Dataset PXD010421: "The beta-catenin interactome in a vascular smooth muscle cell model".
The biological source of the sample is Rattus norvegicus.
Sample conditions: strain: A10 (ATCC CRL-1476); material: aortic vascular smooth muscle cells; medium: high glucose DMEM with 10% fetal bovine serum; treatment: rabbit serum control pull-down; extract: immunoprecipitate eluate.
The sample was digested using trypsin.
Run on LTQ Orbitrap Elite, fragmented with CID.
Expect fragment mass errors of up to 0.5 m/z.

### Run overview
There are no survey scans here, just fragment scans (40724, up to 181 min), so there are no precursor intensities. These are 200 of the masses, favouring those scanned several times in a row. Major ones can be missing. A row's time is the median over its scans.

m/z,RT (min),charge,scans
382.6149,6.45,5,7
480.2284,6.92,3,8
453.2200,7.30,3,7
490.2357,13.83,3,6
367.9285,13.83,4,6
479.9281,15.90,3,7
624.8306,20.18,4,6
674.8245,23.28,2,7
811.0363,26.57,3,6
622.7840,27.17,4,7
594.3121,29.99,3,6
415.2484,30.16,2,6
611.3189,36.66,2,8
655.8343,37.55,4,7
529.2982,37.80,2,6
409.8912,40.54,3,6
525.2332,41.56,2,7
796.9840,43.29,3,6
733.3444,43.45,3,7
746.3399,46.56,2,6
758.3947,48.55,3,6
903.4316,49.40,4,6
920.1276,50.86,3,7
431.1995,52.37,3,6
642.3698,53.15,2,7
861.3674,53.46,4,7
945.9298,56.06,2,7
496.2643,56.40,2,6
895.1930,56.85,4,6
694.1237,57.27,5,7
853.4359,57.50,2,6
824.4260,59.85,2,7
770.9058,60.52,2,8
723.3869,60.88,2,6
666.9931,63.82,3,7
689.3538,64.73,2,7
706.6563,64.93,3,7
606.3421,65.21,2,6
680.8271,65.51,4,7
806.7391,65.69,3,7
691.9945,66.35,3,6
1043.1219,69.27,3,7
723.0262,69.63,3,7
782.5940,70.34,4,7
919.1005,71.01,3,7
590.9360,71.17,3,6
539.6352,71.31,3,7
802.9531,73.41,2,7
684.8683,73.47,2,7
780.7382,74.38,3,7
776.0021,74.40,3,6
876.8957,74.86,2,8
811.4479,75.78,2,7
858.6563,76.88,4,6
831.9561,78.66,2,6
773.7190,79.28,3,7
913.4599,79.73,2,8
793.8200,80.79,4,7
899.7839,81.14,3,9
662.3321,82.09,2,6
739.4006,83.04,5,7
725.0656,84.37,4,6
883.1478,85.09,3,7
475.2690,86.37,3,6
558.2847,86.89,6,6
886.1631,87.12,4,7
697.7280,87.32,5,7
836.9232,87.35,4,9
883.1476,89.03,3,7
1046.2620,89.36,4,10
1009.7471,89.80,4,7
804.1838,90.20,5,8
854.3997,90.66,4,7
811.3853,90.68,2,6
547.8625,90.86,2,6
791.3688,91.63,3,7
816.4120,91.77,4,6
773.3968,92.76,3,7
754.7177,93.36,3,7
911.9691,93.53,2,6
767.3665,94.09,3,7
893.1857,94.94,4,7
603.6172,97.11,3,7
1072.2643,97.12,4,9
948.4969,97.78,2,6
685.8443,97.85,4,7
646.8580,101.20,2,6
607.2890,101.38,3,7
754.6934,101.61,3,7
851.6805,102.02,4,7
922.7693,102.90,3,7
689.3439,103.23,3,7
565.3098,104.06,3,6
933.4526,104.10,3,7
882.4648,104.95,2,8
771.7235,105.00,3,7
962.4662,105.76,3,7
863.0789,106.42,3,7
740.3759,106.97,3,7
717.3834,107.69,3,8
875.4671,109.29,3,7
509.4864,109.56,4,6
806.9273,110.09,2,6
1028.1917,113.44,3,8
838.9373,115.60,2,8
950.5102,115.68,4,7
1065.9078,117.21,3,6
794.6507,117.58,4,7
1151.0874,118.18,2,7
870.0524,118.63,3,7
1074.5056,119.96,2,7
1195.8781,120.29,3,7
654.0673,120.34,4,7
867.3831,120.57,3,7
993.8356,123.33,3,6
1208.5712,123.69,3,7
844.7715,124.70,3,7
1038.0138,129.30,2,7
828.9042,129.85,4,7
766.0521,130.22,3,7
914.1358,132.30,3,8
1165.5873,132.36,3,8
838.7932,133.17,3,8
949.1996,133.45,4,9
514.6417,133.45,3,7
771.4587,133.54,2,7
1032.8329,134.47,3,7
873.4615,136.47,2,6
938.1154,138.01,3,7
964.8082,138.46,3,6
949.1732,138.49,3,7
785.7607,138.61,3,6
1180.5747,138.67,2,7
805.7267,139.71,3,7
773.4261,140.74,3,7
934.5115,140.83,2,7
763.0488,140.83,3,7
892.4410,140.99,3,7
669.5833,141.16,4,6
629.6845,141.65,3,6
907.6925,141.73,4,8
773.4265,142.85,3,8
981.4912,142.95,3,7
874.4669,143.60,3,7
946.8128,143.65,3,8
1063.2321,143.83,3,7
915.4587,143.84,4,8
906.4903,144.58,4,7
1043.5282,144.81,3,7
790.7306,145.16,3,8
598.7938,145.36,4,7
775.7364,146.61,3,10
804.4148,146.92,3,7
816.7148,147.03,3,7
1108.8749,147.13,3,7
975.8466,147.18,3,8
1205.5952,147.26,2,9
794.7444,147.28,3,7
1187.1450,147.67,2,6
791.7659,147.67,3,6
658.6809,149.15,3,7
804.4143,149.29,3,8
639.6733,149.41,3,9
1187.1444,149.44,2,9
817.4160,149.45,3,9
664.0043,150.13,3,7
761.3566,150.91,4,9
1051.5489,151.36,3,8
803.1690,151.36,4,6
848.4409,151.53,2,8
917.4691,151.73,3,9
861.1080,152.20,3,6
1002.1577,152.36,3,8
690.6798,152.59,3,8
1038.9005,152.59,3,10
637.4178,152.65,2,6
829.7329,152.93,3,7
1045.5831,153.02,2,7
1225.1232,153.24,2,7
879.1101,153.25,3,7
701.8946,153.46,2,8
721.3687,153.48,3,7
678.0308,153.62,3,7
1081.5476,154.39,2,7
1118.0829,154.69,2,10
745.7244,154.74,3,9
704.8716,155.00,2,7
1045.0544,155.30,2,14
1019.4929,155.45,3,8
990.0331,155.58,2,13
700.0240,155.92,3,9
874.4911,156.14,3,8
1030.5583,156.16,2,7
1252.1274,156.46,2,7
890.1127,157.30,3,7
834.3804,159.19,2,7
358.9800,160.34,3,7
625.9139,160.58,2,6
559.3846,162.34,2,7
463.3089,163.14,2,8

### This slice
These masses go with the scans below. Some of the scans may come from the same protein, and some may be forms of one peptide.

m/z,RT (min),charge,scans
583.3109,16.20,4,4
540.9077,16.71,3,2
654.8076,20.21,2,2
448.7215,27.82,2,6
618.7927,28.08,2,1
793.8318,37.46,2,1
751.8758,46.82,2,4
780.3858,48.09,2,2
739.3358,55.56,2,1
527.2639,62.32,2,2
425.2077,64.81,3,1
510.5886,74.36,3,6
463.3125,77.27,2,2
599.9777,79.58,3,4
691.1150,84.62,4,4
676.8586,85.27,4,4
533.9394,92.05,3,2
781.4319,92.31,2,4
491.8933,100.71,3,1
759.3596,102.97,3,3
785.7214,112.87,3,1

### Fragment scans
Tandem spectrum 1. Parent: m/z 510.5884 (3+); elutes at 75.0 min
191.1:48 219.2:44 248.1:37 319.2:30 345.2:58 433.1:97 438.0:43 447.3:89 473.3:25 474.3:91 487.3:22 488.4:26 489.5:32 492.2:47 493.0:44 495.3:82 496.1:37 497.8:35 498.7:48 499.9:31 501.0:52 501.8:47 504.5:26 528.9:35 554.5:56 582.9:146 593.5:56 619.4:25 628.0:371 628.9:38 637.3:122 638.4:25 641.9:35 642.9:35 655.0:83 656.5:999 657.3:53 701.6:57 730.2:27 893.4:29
Possible sequences:
1) EKGYC[Carbamidomethyl]AALYEGLR: high
Protein: Gametogenetin-binding protein 2 (Ggnbp2, Q6GVH5)
Ions assigned:
m/z 345.2: y3 +GLR
m/z 474.3: y4 +E
m/z 637.3: y5 +Y
m/z 893.4: b8
m/z 528.9: b9++ +Y
m/z 593.5: b10++ +E
m/z 628.0: y11-H2O++

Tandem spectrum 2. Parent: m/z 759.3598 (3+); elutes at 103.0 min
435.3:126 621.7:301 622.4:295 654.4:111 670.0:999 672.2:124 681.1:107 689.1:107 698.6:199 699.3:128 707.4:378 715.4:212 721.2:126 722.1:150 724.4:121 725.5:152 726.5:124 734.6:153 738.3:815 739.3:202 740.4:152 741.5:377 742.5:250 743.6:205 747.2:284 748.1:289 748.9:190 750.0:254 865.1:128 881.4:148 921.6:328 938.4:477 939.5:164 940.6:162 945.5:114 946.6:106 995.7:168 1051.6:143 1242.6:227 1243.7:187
Possible sequences:
1) [Carbamidomethyl]-HDELADSLPC[Carbamidomethyl]AEGEFIFLR: very low
Protein: 5'-3' exoribonuclease (Xrn2, A6K799), if the peptide is right
Ions assigned:
m/z 435.3: y3 +FLR
m/z 881.4: y7
m/z 621.7: y10++ +C[Carbamidomethyl]AE
m/z 670.0: y11++ +P
m/z 738.3: b6
m/z 938.4: b8 +SL
m/z 698.6: b12++
m/z 865.1: b15++ +GEF
m/z 921.6: b16++ +I
m/z 1051.6: b18++ +FL
m/z 739.3: b6 isotope
m/z 939.5: b8 isotope

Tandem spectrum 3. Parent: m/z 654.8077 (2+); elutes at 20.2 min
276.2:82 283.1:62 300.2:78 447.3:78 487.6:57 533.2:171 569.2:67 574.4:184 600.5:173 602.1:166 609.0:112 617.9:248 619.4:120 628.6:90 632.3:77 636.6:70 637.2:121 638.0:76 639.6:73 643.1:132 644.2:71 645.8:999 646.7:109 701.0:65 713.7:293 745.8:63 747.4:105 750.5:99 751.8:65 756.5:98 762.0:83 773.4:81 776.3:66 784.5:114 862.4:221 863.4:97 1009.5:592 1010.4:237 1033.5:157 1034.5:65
Possible sequences:
1) [Carbamidomethyl]-NKFDVDAADEK: high
Protein: 5'-3' exoribonuclease (Xrn2, A6K799)
Ions assigned:
m/z 276.2: y2 +EK
m/z 533.2: y5 +AAD
m/z 747.4: y7 +VD
m/z 862.4: y8 +D
m/z 1009.5: y9 +F
m/z 569.2: y10++ +K
m/z 300.2: b2 +[Carbamidomethyl]-NK
m/z 447.3: b3 +F
m/z 776.3: b6 +DVD
m/z 1033.5: b9 +AAD
m/z 283.1: b2-NH3
m/z 645.8: p-H2O++
m/z 863.4: y8 isotope
m/z 1010.4: y9 isotope
m/z 1034.5: b9 isotope

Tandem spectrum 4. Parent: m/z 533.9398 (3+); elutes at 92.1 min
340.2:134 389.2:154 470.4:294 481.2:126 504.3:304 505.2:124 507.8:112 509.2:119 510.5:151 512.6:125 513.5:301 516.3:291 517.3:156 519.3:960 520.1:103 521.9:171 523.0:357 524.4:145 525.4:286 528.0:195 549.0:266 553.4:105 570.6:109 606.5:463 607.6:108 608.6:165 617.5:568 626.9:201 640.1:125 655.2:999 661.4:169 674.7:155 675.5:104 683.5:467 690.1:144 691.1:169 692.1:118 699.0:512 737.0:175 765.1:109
Possible sequences:
1) AYIVQLQIEDLTR with a calcium ion in place of two protons (+37.947 Da) (unlocalised): high
Protein: Splicing factor 1 (Sf1, A0A8I6G7I2)
Ions assigned:
m/z 389.2: y3 +LTR
m/z 504.3: y4 +D
m/z 513.5: y8++
m/z 626.9: y10++ +VQ
m/z 683.5: y11++ +I
m/z 765.1: y12++ +Y
m/z 549.0: b9++
m/z 606.5: b10++ +D
m/z 505.2: y4 isotope

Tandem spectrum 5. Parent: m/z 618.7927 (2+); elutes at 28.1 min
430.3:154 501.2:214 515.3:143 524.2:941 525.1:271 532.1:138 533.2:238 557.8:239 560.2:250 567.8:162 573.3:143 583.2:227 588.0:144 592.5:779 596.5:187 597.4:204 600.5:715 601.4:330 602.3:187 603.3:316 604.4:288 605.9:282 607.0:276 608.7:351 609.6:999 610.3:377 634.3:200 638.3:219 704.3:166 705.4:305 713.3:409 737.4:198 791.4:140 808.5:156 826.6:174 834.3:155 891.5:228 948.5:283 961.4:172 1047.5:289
Possible sequences:
1) [Acetyl]-M[Oxidation]VGGEATSAVEK: very high
Protein: CDKN2AIP N-terminal-like protein (Cdkn2aipnl, Q5RK03)
Ions assigned:
m/z 533.2: y5
m/z 634.3: y6 +T
m/z 705.4: y7 +A
m/z 834.3: y8 +E
m/z 891.5: y9 +G
m/z 948.5: y10 +G
m/z 1047.5: y11 +V
m/z 524.2: y11++
m/z 532.1: b5
m/z 603.3: b6 +A
m/z 704.3: b7 +T
m/z 791.4: b8 +S
m/z 961.4: b10 +AV
m/z 515.3: y5-H2O or y11-H2O++
m/z 609.6: p-H2O++

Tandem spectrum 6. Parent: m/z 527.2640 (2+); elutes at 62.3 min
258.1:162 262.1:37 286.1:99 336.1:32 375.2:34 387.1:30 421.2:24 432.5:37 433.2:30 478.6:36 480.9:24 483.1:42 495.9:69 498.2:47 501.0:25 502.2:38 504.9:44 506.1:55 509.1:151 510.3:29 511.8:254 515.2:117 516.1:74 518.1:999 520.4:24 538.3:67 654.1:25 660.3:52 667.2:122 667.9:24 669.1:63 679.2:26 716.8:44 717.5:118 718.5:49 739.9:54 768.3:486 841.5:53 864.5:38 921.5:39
Possible sequences:
1) [Carbamidomethyl]-DLTEYLSR: low
2) D[Carbamidomethyl]LTEYLSR: very low
Protein: Heterogeneous nuclear ribonucleoprotein D-like (Hnrnpdl, Q3SWU3), if the peptide is right
Ions assigned (best match):
m/z 262.1: y2 +SR
m/z 375.2: y3 +L
m/z 538.3: y4 +Y
m/z 667.2: y5 +E
m/z 768.3: y6 +T
m/z 286.1: b2 +[Carbamidomethyl]-DL
m/z 387.1: b3 +T
m/z 679.2: b5 +EY
m/z 864.5: y7-NH3
m/z 498.2: b4-H2O
m/z 258.1: a2
m/z 518.1: p-H2O++

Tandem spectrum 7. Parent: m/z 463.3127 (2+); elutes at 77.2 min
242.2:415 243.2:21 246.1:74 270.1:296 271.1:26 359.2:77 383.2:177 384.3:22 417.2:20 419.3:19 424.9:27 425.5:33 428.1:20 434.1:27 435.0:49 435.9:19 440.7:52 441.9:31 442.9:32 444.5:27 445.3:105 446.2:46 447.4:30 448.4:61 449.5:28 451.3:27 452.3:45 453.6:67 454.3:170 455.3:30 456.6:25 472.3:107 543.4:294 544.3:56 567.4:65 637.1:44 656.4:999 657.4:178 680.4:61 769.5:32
Possible sequences:
1) [Carbamidomethyl]-VLIALLAR: high
Protein: procollagen galactosyltransferase (Colgalt1, A6K9X0)
Ions assigned:
m/z 246.1: y2 +AR
m/z 359.2: y3 +L
m/z 472.3: y4 +L
m/z 543.4: y5 +A
m/z 656.4: y6 +I
m/z 769.5: y7 +L
m/z 270.1: b2 +[Carbamidomethyl]-VL
m/z 383.2: b3 +I
m/z 567.4: b5 +AL
m/z 680.4: b6 +L
m/z 242.2: a2
m/z 384.3: b3 isotope
m/z 544.3: y5 isotope
m/z 657.4: y6 isotope

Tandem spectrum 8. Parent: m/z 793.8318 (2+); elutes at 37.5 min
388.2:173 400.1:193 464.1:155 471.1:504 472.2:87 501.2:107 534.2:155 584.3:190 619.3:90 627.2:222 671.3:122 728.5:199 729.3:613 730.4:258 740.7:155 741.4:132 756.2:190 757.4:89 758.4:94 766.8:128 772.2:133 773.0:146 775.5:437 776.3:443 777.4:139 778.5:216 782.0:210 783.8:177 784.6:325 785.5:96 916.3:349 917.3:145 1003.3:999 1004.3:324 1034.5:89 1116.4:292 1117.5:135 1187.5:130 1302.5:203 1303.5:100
Possible sequences:
1) [Carbamidomethyl]-INDALSC[Carbamidomethyl]EYEC[Carbamidomethyl]R: moderate
Protein: Family with sequence similarity 98, member B (Fam98b, D4AE02), if the peptide is right
Ions assigned:
m/z 464.1: y3 +EC[Carbamidomethyl]R
m/z 627.2: y4 +Y
m/z 756.2: y5 +E
m/z 916.3: y6 +C[Carbamidomethyl]
m/z 1003.3: y7 +S
m/z 1116.4: y8 +L
m/z 1187.5: y9 +A
m/z 1302.5: y10 +D
m/z 400.1: b3 +[Carbamidomethyl]-IND
m/z 471.1: b4 +A
m/z 584.3: b5 +L
m/z 671.3: b6 +S
m/z 784.6: p-H2O++
m/z 472.2: b4 isotope
m/z 917.3: y6 isotope
m/z 1004.3: y7 isotope
m/z 1117.5: y8 isotope
m/z 1303.5: y10 isotope

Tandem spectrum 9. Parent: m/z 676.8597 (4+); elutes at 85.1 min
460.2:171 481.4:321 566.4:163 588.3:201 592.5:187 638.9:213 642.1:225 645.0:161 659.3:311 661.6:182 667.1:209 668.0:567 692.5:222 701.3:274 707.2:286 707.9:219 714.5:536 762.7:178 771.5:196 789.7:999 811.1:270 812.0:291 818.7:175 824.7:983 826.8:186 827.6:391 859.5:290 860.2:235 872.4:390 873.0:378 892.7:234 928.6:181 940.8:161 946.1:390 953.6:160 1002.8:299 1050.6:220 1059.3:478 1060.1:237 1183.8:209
Possible sequences:
1) KPLPEADVAEIQHAEDFLIKPESK: very high
Protein: H/ACA ribonucleoprotein complex subunit DKC1 (Dkc1, P40615)
Ions assigned:
m/z 460.2: y4
m/z 588.3: y5 +K
m/z 701.3: y6 +I
m/z 481.4: y8++ +FL
m/z 638.9: y11++ +AED
m/z 707.2: y12++ +H
m/z 771.5: y13++ +Q
m/z 892.7: y15++ +EI
m/z 1183.8: y21++
m/z 789.7: y21+++
m/z 1050.6: b10
m/z 872.4: b16++
m/z 946.1: b17++ +F
m/z 1002.8: b18++ +L
m/z 1059.3: b19++ +I
m/z 824.7: b22+++ +KPE
m/z 714.5: y19+++ or b13++

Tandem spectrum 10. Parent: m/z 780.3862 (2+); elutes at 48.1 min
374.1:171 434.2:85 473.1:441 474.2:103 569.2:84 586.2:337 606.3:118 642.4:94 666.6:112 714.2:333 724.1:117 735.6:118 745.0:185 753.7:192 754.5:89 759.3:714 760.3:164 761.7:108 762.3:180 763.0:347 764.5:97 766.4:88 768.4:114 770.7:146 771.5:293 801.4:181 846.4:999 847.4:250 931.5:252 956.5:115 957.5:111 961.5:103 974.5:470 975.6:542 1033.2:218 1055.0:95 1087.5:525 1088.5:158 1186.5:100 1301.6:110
Possible sequences:
1) [Carbamidomethyl]-NSDVLQSPLDSTAR: moderate
Protein: procollagen galactosyltransferase (Colgalt1, A6K9X0), if the peptide is right
Ions assigned:
m/z 434.2: y4
m/z 759.3: y7 +PLD
m/z 846.4: y8 +S
m/z 974.5: y9 +Q
m/z 1087.5: y10 +L
m/z 1186.5: y11 +V
m/z 1301.6: y12 +D
m/z 374.1: b3 +[Carbamidomethyl]-NSD
m/z 473.1: b4 +V
m/z 586.2: b5 +L
m/z 714.2: b6 +Q
m/z 801.4: b7 +S
m/z 956.5: y9-H2O
m/z 569.2: b5-NH3
m/z 771.5: p-H2O++
m/z 474.2: b4 isotope
m/z 760.3: y7 isotope
m/z 847.4: y8 isotope
m/z 1088.5: y10 isotope

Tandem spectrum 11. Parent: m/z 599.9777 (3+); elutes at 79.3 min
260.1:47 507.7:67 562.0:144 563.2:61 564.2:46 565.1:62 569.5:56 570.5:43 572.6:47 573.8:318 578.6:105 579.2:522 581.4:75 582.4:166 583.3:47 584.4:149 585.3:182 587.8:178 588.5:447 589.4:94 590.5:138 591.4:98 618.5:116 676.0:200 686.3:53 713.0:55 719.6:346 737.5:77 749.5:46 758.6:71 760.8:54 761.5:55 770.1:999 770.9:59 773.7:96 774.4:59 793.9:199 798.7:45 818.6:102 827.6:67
Possible sequences:
1) [Carbamidomethyl]-SDTSDIPLLLSHVESK: very low
2) SD[Carbamidomethyl]TSDIPLLLSHVESK: very low
Protein: Family with sequence similarity 98, member B (Fam98b, D4AE02), if the peptide is right
Ions assigned (best match):
m/z 686.3: y6
m/z 562.0: y10++
m/z 618.5: y11++ +I
m/z 676.0: y12++ +D
m/z 719.6: y13++ +S
m/z 770.1: y14++ +T
m/z 827.6: y15++ +D
m/z 260.1: b2 +[Carbamidomethyl]-SD
m/z 581.4: y5-H2O
m/z 582.4: y5-NH3
m/z 818.6: y15-H2O++
m/z 583.3: y5-NH3 isotope

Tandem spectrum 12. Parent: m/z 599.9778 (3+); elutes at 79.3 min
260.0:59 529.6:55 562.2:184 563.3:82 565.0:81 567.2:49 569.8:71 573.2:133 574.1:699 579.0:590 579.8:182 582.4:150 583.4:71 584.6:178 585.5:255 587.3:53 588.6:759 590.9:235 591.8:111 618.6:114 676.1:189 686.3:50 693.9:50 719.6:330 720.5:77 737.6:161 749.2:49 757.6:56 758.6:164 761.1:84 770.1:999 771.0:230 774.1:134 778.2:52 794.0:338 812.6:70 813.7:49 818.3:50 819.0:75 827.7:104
Possible sequences:
1) [Carbamidomethyl]-SDTSDIPLLLSHVESK: very low
2) SD[Carbamidomethyl]TSDIPLLLSHVESK: very low
Protein: Family with sequence similarity 98, member B (Fam98b, D4AE02), if the peptide is right
Ions assigned (best match):
m/z 686.3: y6
m/z 562.2: y10++
m/z 618.6: y11++ +I
m/z 719.6: y13++ +SD
m/z 770.1: y14++ +T
m/z 827.7: y15++ +D
m/z 260.0: b2 +[Carbamidomethyl]-SD
m/z 582.4: y5-NH3
m/z 761.1: y14-H2O++
m/z 774.1: b14-H2O++
m/z 676.1: y12++ or b6
m/z 583.4: y5-NH3 isotope

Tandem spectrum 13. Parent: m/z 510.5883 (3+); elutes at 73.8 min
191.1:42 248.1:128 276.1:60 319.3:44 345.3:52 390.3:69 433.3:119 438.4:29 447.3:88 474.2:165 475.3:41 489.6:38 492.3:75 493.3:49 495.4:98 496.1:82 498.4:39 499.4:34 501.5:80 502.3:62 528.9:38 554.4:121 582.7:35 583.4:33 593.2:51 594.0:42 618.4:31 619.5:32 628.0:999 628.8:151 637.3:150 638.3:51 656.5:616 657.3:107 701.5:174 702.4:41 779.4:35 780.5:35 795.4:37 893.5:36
Same precursor as scan 1. Shared peaks include scan 1's b8, b9++, y3, y4 and y5.
Possible sequences:
1) EKGYC[Carbamidomethyl]AALYEGLR: high
Protein: Gametogenetin-binding protein 2 (Ggnbp2, Q6GVH5)
Ions assigned:
m/z 345.3: y3 +GLR
m/z 474.2: y4 +E
m/z 637.3: y5 +Y
m/z 893.5: b8
m/z 528.9: b9++ +Y
m/z 628.0: y11-H2O++
m/z 475.3: y4 isotope

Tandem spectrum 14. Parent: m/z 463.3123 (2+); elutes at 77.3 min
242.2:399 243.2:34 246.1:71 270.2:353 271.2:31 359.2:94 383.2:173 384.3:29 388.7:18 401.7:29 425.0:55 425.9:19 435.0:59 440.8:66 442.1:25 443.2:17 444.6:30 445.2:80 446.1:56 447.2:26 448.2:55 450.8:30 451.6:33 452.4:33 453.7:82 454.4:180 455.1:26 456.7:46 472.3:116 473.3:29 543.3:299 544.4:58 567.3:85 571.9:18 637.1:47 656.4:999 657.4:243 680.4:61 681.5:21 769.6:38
Same precursor as scan 7 and at about the same time. The peaks in common include that scan's b5, b6, y2, y3, y4, y5, y6 and y7.
Possible sequences:
1) [Carbamidomethyl]-VLIALLAR: high
Protein: procollagen galactosyltransferase (Colgalt1, A6K9X0)
Ions assigned:
m/z 246.1: y2 +AR
m/z 359.2: y3 +L
m/z 472.3: y4 +L
m/z 543.3: y5 +A
m/z 656.4: y6 +I
m/z 769.6: y7 +L
m/z 270.2: b2 +[Carbamidomethyl]-VL
m/z 383.2: b3 +I
m/z 567.3: b5 +AL
m/z 680.4: b6 +L
m/z 242.2: a2
m/z 384.3: b3 isotope
m/z 473.3: y4 isotope
m/z 544.4: y5 isotope
m/z 657.4: y6 isotope
m/z 681.5: b6 isotope

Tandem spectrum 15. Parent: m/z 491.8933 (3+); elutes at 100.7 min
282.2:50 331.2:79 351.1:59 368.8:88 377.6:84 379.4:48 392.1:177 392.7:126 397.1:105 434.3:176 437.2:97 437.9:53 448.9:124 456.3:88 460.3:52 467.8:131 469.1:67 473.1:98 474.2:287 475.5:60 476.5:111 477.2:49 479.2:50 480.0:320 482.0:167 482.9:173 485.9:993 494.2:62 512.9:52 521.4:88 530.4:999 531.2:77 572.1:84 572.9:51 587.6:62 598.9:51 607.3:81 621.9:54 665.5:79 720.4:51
Possible sequences:
1) EGLDWDLIYVGR and a calcium ion in place of two protons (+37.947 Da), position not fixed by the fragments: high
Protein: procollagen galactosyltransferase (Colgalt1, A6K9X0)
Ions assigned:
m/z 331.2: y3 +VGR
m/z 494.2: y4 +Y
m/z 607.3: y5 +I
m/z 720.4: y6 +L
m/z 437.2: y7++ +D[Cation:Ca]
m/z 530.4: y8++ +W
m/z 377.6: b6++
m/z 434.3: b7++ +L
m/z 621.9: b10++ +IYV
m/z 477.2: y4-NH3
m/z 521.4: y8-H2O++
m/z 282.2: b3-H2O
m/z 368.8: b6-H2O++
m/z 482.0: b8-H2O++
m/z 485.9: p-H2O+++

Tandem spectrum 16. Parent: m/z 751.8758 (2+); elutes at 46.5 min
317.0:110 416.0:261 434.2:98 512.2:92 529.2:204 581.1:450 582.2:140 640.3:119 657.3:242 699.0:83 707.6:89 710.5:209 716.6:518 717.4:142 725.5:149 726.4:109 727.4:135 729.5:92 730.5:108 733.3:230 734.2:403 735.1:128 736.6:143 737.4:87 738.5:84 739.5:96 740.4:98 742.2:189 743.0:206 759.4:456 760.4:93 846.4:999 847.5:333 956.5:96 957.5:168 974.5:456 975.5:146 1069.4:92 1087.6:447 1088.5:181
Possible sequences:
1) NSDVLQSPLDSTAR: high
Protein: procollagen galactosyltransferase (Colgalt1, A6K9X0)
Ions assigned:
m/z 434.2: y4
m/z 759.4: y7 +PLD
m/z 846.4: y8 +S
m/z 974.5: y9 +Q
m/z 1087.6: y10 +L
m/z 317.0: b3 +NSD
m/z 416.0: b4 +V
m/z 529.2: b5 +L
m/z 657.3: b6 +Q
m/z 1069.4: b10
m/z 956.5: y9-H2O
m/z 957.5: y9-NH3
m/z 512.2: b5-NH3
m/z 640.3: b6-NH3
m/z 727.4: b7-NH3
m/z 743.0: p-H2O++
m/z 760.4: y7 isotope
m/z 847.5: y8 isotope
m/z 975.5: y9 isotope
m/z 1088.5: y10 isotope

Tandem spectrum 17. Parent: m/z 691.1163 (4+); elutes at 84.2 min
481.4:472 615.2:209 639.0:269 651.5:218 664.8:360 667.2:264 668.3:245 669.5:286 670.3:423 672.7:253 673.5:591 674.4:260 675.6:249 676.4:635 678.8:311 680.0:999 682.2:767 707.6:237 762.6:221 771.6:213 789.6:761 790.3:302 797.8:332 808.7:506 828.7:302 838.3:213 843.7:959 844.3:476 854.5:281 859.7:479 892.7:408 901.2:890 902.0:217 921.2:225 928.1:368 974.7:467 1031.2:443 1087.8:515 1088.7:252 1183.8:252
Compared with scan 9, this peptide measures about 57.03 Da heavier. Shared peaks include that scan's y11++, y12++, y13++, y15++, y21++ and y21+++. Shifted by that mass, divided by the ion's charge: that scan's b16++ to 901.2, b17++ to 974.7, b18++ to 1031.2, b19++ to 1087.8.
Possible sequences:
1) [Carbamidomethyl]-KPLPEADVAEIQHAEDFLIKPESK: moderate
2) KPLPE[Carbamidomethyl]ADVAEIQHAEDFLIKPESK: very low
3) KPLPEAD[Carbamidomethyl]VAEIQHAEDFLIKPESK: very low
Protein: H/ACA ribonucleoprotein complex subunit DKC1 (Dkc1, P40615), if the peptide is right
Ions assigned (best match):
m/z 639.0: y11++
m/z 707.6: y12++ +H
m/z 771.6: y13++ +Q
m/z 892.7: y15++ +EI
m/z 928.1: y16++ +A
m/z 1183.8: y21++
m/z 789.6: y21+++
m/z 859.7: y23+++ +PL
m/z 901.2: b16++
m/z 974.7: b17++ +F
m/z 1031.2: b18++ +L
m/z 1087.8: b19++ +I
m/z 843.7: b15++ or b22+++

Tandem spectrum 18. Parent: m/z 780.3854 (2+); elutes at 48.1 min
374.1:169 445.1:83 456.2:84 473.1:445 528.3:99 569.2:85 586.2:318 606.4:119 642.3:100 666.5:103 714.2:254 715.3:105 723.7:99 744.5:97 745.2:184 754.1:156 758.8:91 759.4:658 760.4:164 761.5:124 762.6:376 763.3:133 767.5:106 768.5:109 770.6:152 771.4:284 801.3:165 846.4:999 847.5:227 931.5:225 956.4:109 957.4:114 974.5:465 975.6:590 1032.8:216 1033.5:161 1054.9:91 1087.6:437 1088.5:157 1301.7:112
Possible sequences:
1) [Carbamidomethyl]-NSDVLQSPLDSTAR: very low
Protein: procollagen galactosyltransferase (Colgalt1, A6K9X0), if the peptide is right
Ions assigned:
m/z 759.4: y7
m/z 846.4: y8 +S
m/z 974.5: y9 +Q
m/z 1087.6: y10 +L
m/z 1301.7: y12 +DV
m/z 374.1: b3 +[Carbamidomethyl]-NSD
m/z 473.1: b4 +V
m/z 586.2: b5 +L
m/z 714.2: b6 +Q
m/z 801.3: b7 +S
m/z 956.4: y9-H2O
m/z 957.4: y9-NH3
m/z 642.3: y12-H2O++
m/z 456.2: b4-NH3
m/z 569.2: b5-NH3
m/z 445.1: a4
m/z 771.4: p-H2O++
m/z 715.3: b6 isotope
m/z 760.4: y7 isotope
m/z 847.5: y8 isotope
m/z 1088.5: y10 isotope

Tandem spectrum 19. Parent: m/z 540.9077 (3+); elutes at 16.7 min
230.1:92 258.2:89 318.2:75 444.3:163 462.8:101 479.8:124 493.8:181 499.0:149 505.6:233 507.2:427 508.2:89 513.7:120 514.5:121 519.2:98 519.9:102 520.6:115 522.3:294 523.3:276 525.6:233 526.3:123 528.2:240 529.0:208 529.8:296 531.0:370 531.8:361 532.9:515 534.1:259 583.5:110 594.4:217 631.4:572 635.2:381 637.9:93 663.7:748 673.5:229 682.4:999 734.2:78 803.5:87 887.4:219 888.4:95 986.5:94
Possible sequences:
1) [Carbamidomethyl]-TVYHAEEVQC[Carbamidomethyl]DGR: low
Protein: Cysteine and glycine-rich protein 2 (Csrp2, Q62908), if the peptide is right
Ions assigned:
m/z 507.2: y4
m/z 635.2: y5 +Q
m/z 318.2: y5++
m/z 734.2: y6 +V
m/z 682.4: y11++
m/z 258.2: b2 +[Carbamidomethyl]-TV
m/z 887.4: b7
m/z 444.3: b7++
m/z 986.5: b8 +V
m/z 493.8: b8++
m/z 637.9: b10++ +QC[Carbamidomethyl]
m/z 230.1: a2
m/z 508.2: y4 isotope
m/z 888.4: b7 isotope

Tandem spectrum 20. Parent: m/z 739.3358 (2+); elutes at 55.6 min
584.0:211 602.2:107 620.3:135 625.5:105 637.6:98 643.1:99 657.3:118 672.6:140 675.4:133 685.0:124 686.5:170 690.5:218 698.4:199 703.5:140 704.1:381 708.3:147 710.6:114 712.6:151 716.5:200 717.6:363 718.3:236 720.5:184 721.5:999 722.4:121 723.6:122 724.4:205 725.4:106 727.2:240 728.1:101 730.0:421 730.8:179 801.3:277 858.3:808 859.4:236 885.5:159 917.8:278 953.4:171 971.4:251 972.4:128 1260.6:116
Possible sequences:
1) GC[Carbamidomethyl]STTLGGSSFFEK: high
Protein: Transforming growth factor beta-1-induced transcript 1 protein (Tgfb1i1, Q99PD6)
Ions assigned:
m/z 657.3: y5
m/z 801.3: y7 +GS
m/z 858.3: y8 +G
m/z 971.4: y9 +L
m/z 1260.6: y12 +STT
m/z 620.3: b6
m/z 602.2: b6-H2O
m/z 730.0: p-H2O++
m/z 859.4: y8 isotope
m/z 972.4: y9 isotope

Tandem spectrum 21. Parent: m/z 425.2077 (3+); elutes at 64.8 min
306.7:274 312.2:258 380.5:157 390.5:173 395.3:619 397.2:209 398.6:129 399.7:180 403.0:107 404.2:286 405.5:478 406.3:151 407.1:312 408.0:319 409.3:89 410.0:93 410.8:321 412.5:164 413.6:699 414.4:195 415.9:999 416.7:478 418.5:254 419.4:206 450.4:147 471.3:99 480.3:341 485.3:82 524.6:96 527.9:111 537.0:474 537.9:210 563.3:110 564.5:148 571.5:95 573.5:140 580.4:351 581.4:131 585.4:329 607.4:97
Possible sequences:
1) NSLGSDVLFVGK plus a calcium ion in place of two protons (+37.947 Da), site not determined: high
Protein: 5'-3' exoribonuclease (Xrn2, A6K799)
Ions assigned:
m/z 450.4: y4
m/z 563.3: y5 +L
m/z 480.3: y9++
m/z 537.0: y10++ +L
m/z 580.4: y11++ +S
m/z 306.7: b6++
m/z 564.5: b11++

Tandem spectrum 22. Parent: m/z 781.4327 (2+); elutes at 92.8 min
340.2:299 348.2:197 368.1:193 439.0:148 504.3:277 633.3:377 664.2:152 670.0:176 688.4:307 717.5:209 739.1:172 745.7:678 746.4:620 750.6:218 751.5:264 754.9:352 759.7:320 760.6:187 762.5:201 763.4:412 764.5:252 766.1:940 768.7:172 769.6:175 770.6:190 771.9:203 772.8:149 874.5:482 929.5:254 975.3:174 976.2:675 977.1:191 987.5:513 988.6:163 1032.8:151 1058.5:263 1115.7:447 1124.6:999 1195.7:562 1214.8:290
Possible sequences:
1) AYIVQLQIEDLTR: very high
Protein: Splicing factor 1 (Sf1, A0A8I6G7I2)
Ions assigned:
m/z 504.3: y4
m/z 633.3: y5 +E
m/z 746.4: y6 +I
m/z 874.5: y7 +Q
m/z 987.5: y8 +L
m/z 1115.7: y9 +Q
m/z 1214.8: y10 +V
m/z 348.2: b3 +AYI
m/z 688.4: b6 +VQL
m/z 929.5: b8 +QI
m/z 1058.5: b9 +E
m/z 988.6: y8 isotope

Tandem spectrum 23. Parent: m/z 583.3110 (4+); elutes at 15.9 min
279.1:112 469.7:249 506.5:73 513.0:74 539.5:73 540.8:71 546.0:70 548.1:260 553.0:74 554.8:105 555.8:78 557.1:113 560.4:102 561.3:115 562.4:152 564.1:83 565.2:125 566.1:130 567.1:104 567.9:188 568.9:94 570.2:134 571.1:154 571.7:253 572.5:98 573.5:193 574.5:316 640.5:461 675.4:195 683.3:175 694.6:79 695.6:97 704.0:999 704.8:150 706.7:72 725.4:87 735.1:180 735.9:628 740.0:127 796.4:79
Possible sequences:
1) LGIKPESAQPH[Carbamidomethyl]RPTTNPNTSK: very low
2) [Carbamidomethyl]-LGIKPESAQPHRPTTNPNTSK: very low
Protein: Cysteine and glycine-rich protein 2 (Csrp2, Q62908), if the peptide is right
Ions assigned (best match):
m/z 704.0: y12++
m/z 565.2: y15+++ +SAQ
m/z 640.5: y17+++ +PE
m/z 683.3: y18+++ +K
m/z 740.0: y20+++ +GI
m/z 725.4: b7
m/z 796.4: b8 +A
m/z 735.1: b13++

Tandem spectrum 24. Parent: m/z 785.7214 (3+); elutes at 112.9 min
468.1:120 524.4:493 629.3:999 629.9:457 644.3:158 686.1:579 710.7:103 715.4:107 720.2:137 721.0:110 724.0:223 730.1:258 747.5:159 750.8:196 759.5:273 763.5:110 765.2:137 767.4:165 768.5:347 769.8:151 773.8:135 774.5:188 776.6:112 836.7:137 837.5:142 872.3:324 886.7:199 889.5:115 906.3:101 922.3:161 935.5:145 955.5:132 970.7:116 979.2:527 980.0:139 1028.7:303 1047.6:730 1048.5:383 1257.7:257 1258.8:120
Possible sequences:
1) DALVNAVVDPLSAYSSAVSSVPR and a calcium ion in place of two protons (+37.947 Da), position not fixed by the fragments: low
Protein: SEC24 homolog B, COPII coat complex component (Sec24b, A0ABK0LR69), if the peptide is right
Ions assigned:
m/z 644.3: y6
m/z 715.4: y7 +A
m/z 889.5: y9 +SS
m/z 836.7: y16++
m/z 886.7: y17++ +V
m/z 922.3: y18++ +A
m/z 979.2: y19++ +N
m/z 1028.7: y20++ +V
m/z 935.5: b9
m/z 906.3: b18++
m/z 768.5: b15-H2O++

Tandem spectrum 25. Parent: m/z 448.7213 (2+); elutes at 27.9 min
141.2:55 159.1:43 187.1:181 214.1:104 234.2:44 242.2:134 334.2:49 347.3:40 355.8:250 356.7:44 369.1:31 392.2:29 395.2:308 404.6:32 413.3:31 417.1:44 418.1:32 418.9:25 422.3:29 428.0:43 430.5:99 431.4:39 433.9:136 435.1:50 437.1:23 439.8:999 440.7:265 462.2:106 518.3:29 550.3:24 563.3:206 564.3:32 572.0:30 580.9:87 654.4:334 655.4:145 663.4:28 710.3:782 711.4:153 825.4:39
Possible sequences:
1) ADFESLSK: very high
Protein: Collagen type XII alpha 1 chain (Col12a1, A0A0G2KAJ7)
Ions assigned:
m/z 234.2: y2 +SK
m/z 347.3: y3 +L
m/z 563.3: y5 +ES
m/z 710.3: y6 +F
m/z 355.8: y6++
m/z 825.4: y7 +D
m/z 413.3: y7++
m/z 187.1: b2 +AD
m/z 334.2: b3 +F
m/z 550.3: b5 +ES
m/z 663.4: b6 +L
m/z 159.1: a2
m/z 439.8: p-H2O++
m/z 564.3: y5 isotope
m/z 711.4: y6 isotope

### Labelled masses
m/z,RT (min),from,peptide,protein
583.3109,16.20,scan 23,LGIKPESAQPH[Carbamidomethyl]RPTTNPNTSK (only a guess),"Csrp2, if the peptide is right"
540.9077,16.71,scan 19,[Carbamidomethyl]-TVYHAEEVQC[Carbamidomethyl]DGR (uncertain),"Csrp2, if the peptide is right"
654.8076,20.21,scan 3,[Carbamidomethyl]-NKFDVDAADEK,Xrn2
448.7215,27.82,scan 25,ADFESLSK,Col12a1
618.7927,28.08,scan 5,[Acetyl]-M[Oxidation]VGGEATSAVEK,Cdkn2aipnl
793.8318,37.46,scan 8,[Carbamidomethyl]-INDALSC[Carbamidomethyl]EYEC[Carbamidomethyl]R (uncertain),"Fam98b, if the peptide is right"
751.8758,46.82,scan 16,NSDVLQSPLDSTAR,Colgalt1
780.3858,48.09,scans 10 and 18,[Carbamidomethyl]-NSDVLQSPLDSTAR (uncertain),"Colgalt1, if the peptide is right"
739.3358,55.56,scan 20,GC[Carbamidomethyl]STTLGGSSFFEK,Tgfb1i1
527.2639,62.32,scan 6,[Carbamidomethyl]-DLTEYLSR (uncertain),"Hnrnpdl, if the peptide is right"
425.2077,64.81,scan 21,NSLGSDVLFVGK + a calcium ion in place of two protons (+37.947 Da) (site open),Xrn2
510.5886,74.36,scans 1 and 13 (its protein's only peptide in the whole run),EKGYC[Carbamidomethyl]AALYEGLR,Ggnbp2 (rests on one peptide)
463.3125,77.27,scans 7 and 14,[Carbamidomethyl]-VLIALLAR,Colgalt1
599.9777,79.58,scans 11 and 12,[Carbamidomethyl]-SDTSDIPLLLSHVESK (only a guess),"Fam98b, if the peptide is right"
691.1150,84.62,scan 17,[Carbamidomethyl]-KPLPEADVAEIQHAEDFLIKPESK (uncertain),"Dkc1, if the peptide is right"
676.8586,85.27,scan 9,KPLPEADVAEIQHAEDFLIKPESK,Dkc1
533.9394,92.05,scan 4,AYIVQLQIEDLTR + a calcium ion in place of two protons (+37.947 Da) (site open),Sf1
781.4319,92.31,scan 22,AYIVQLQIEDLTR,Sf1
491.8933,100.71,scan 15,"EGLDWDLIYVGR plus a calcium ion in place of two protons (+37.947 Da), site not determined",Colgalt1
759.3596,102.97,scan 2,[Carbamidomethyl]-HDELADSLPC[Carbamidomethyl]AEGEFIFLR (only a guess),"Xrn2, if the peptide is right"
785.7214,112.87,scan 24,"DALVNAVVDPLSAYSSAVSSVPR plus a calcium ion in place of two protons (+37.947 Da), site not determined (only a guess)","Sec24b, if the peptide is right"

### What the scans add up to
- Scans 3 and 21: 2 peptides of 5'-3' exoribonuclease (Xrn2, A6K799). These scans cover residues 523-533 and 677-688 of its 951 residues. Scan 2 may belong here too.
- Scans 7, 14, 15 and 16: 3 peptides of procollagen galactosyltransferase (Colgalt1, A6K9X0). These scans cover residues 49-56, 453-464 and 601-614 of its 617 residues. Scans 10 and 18 may belong here too.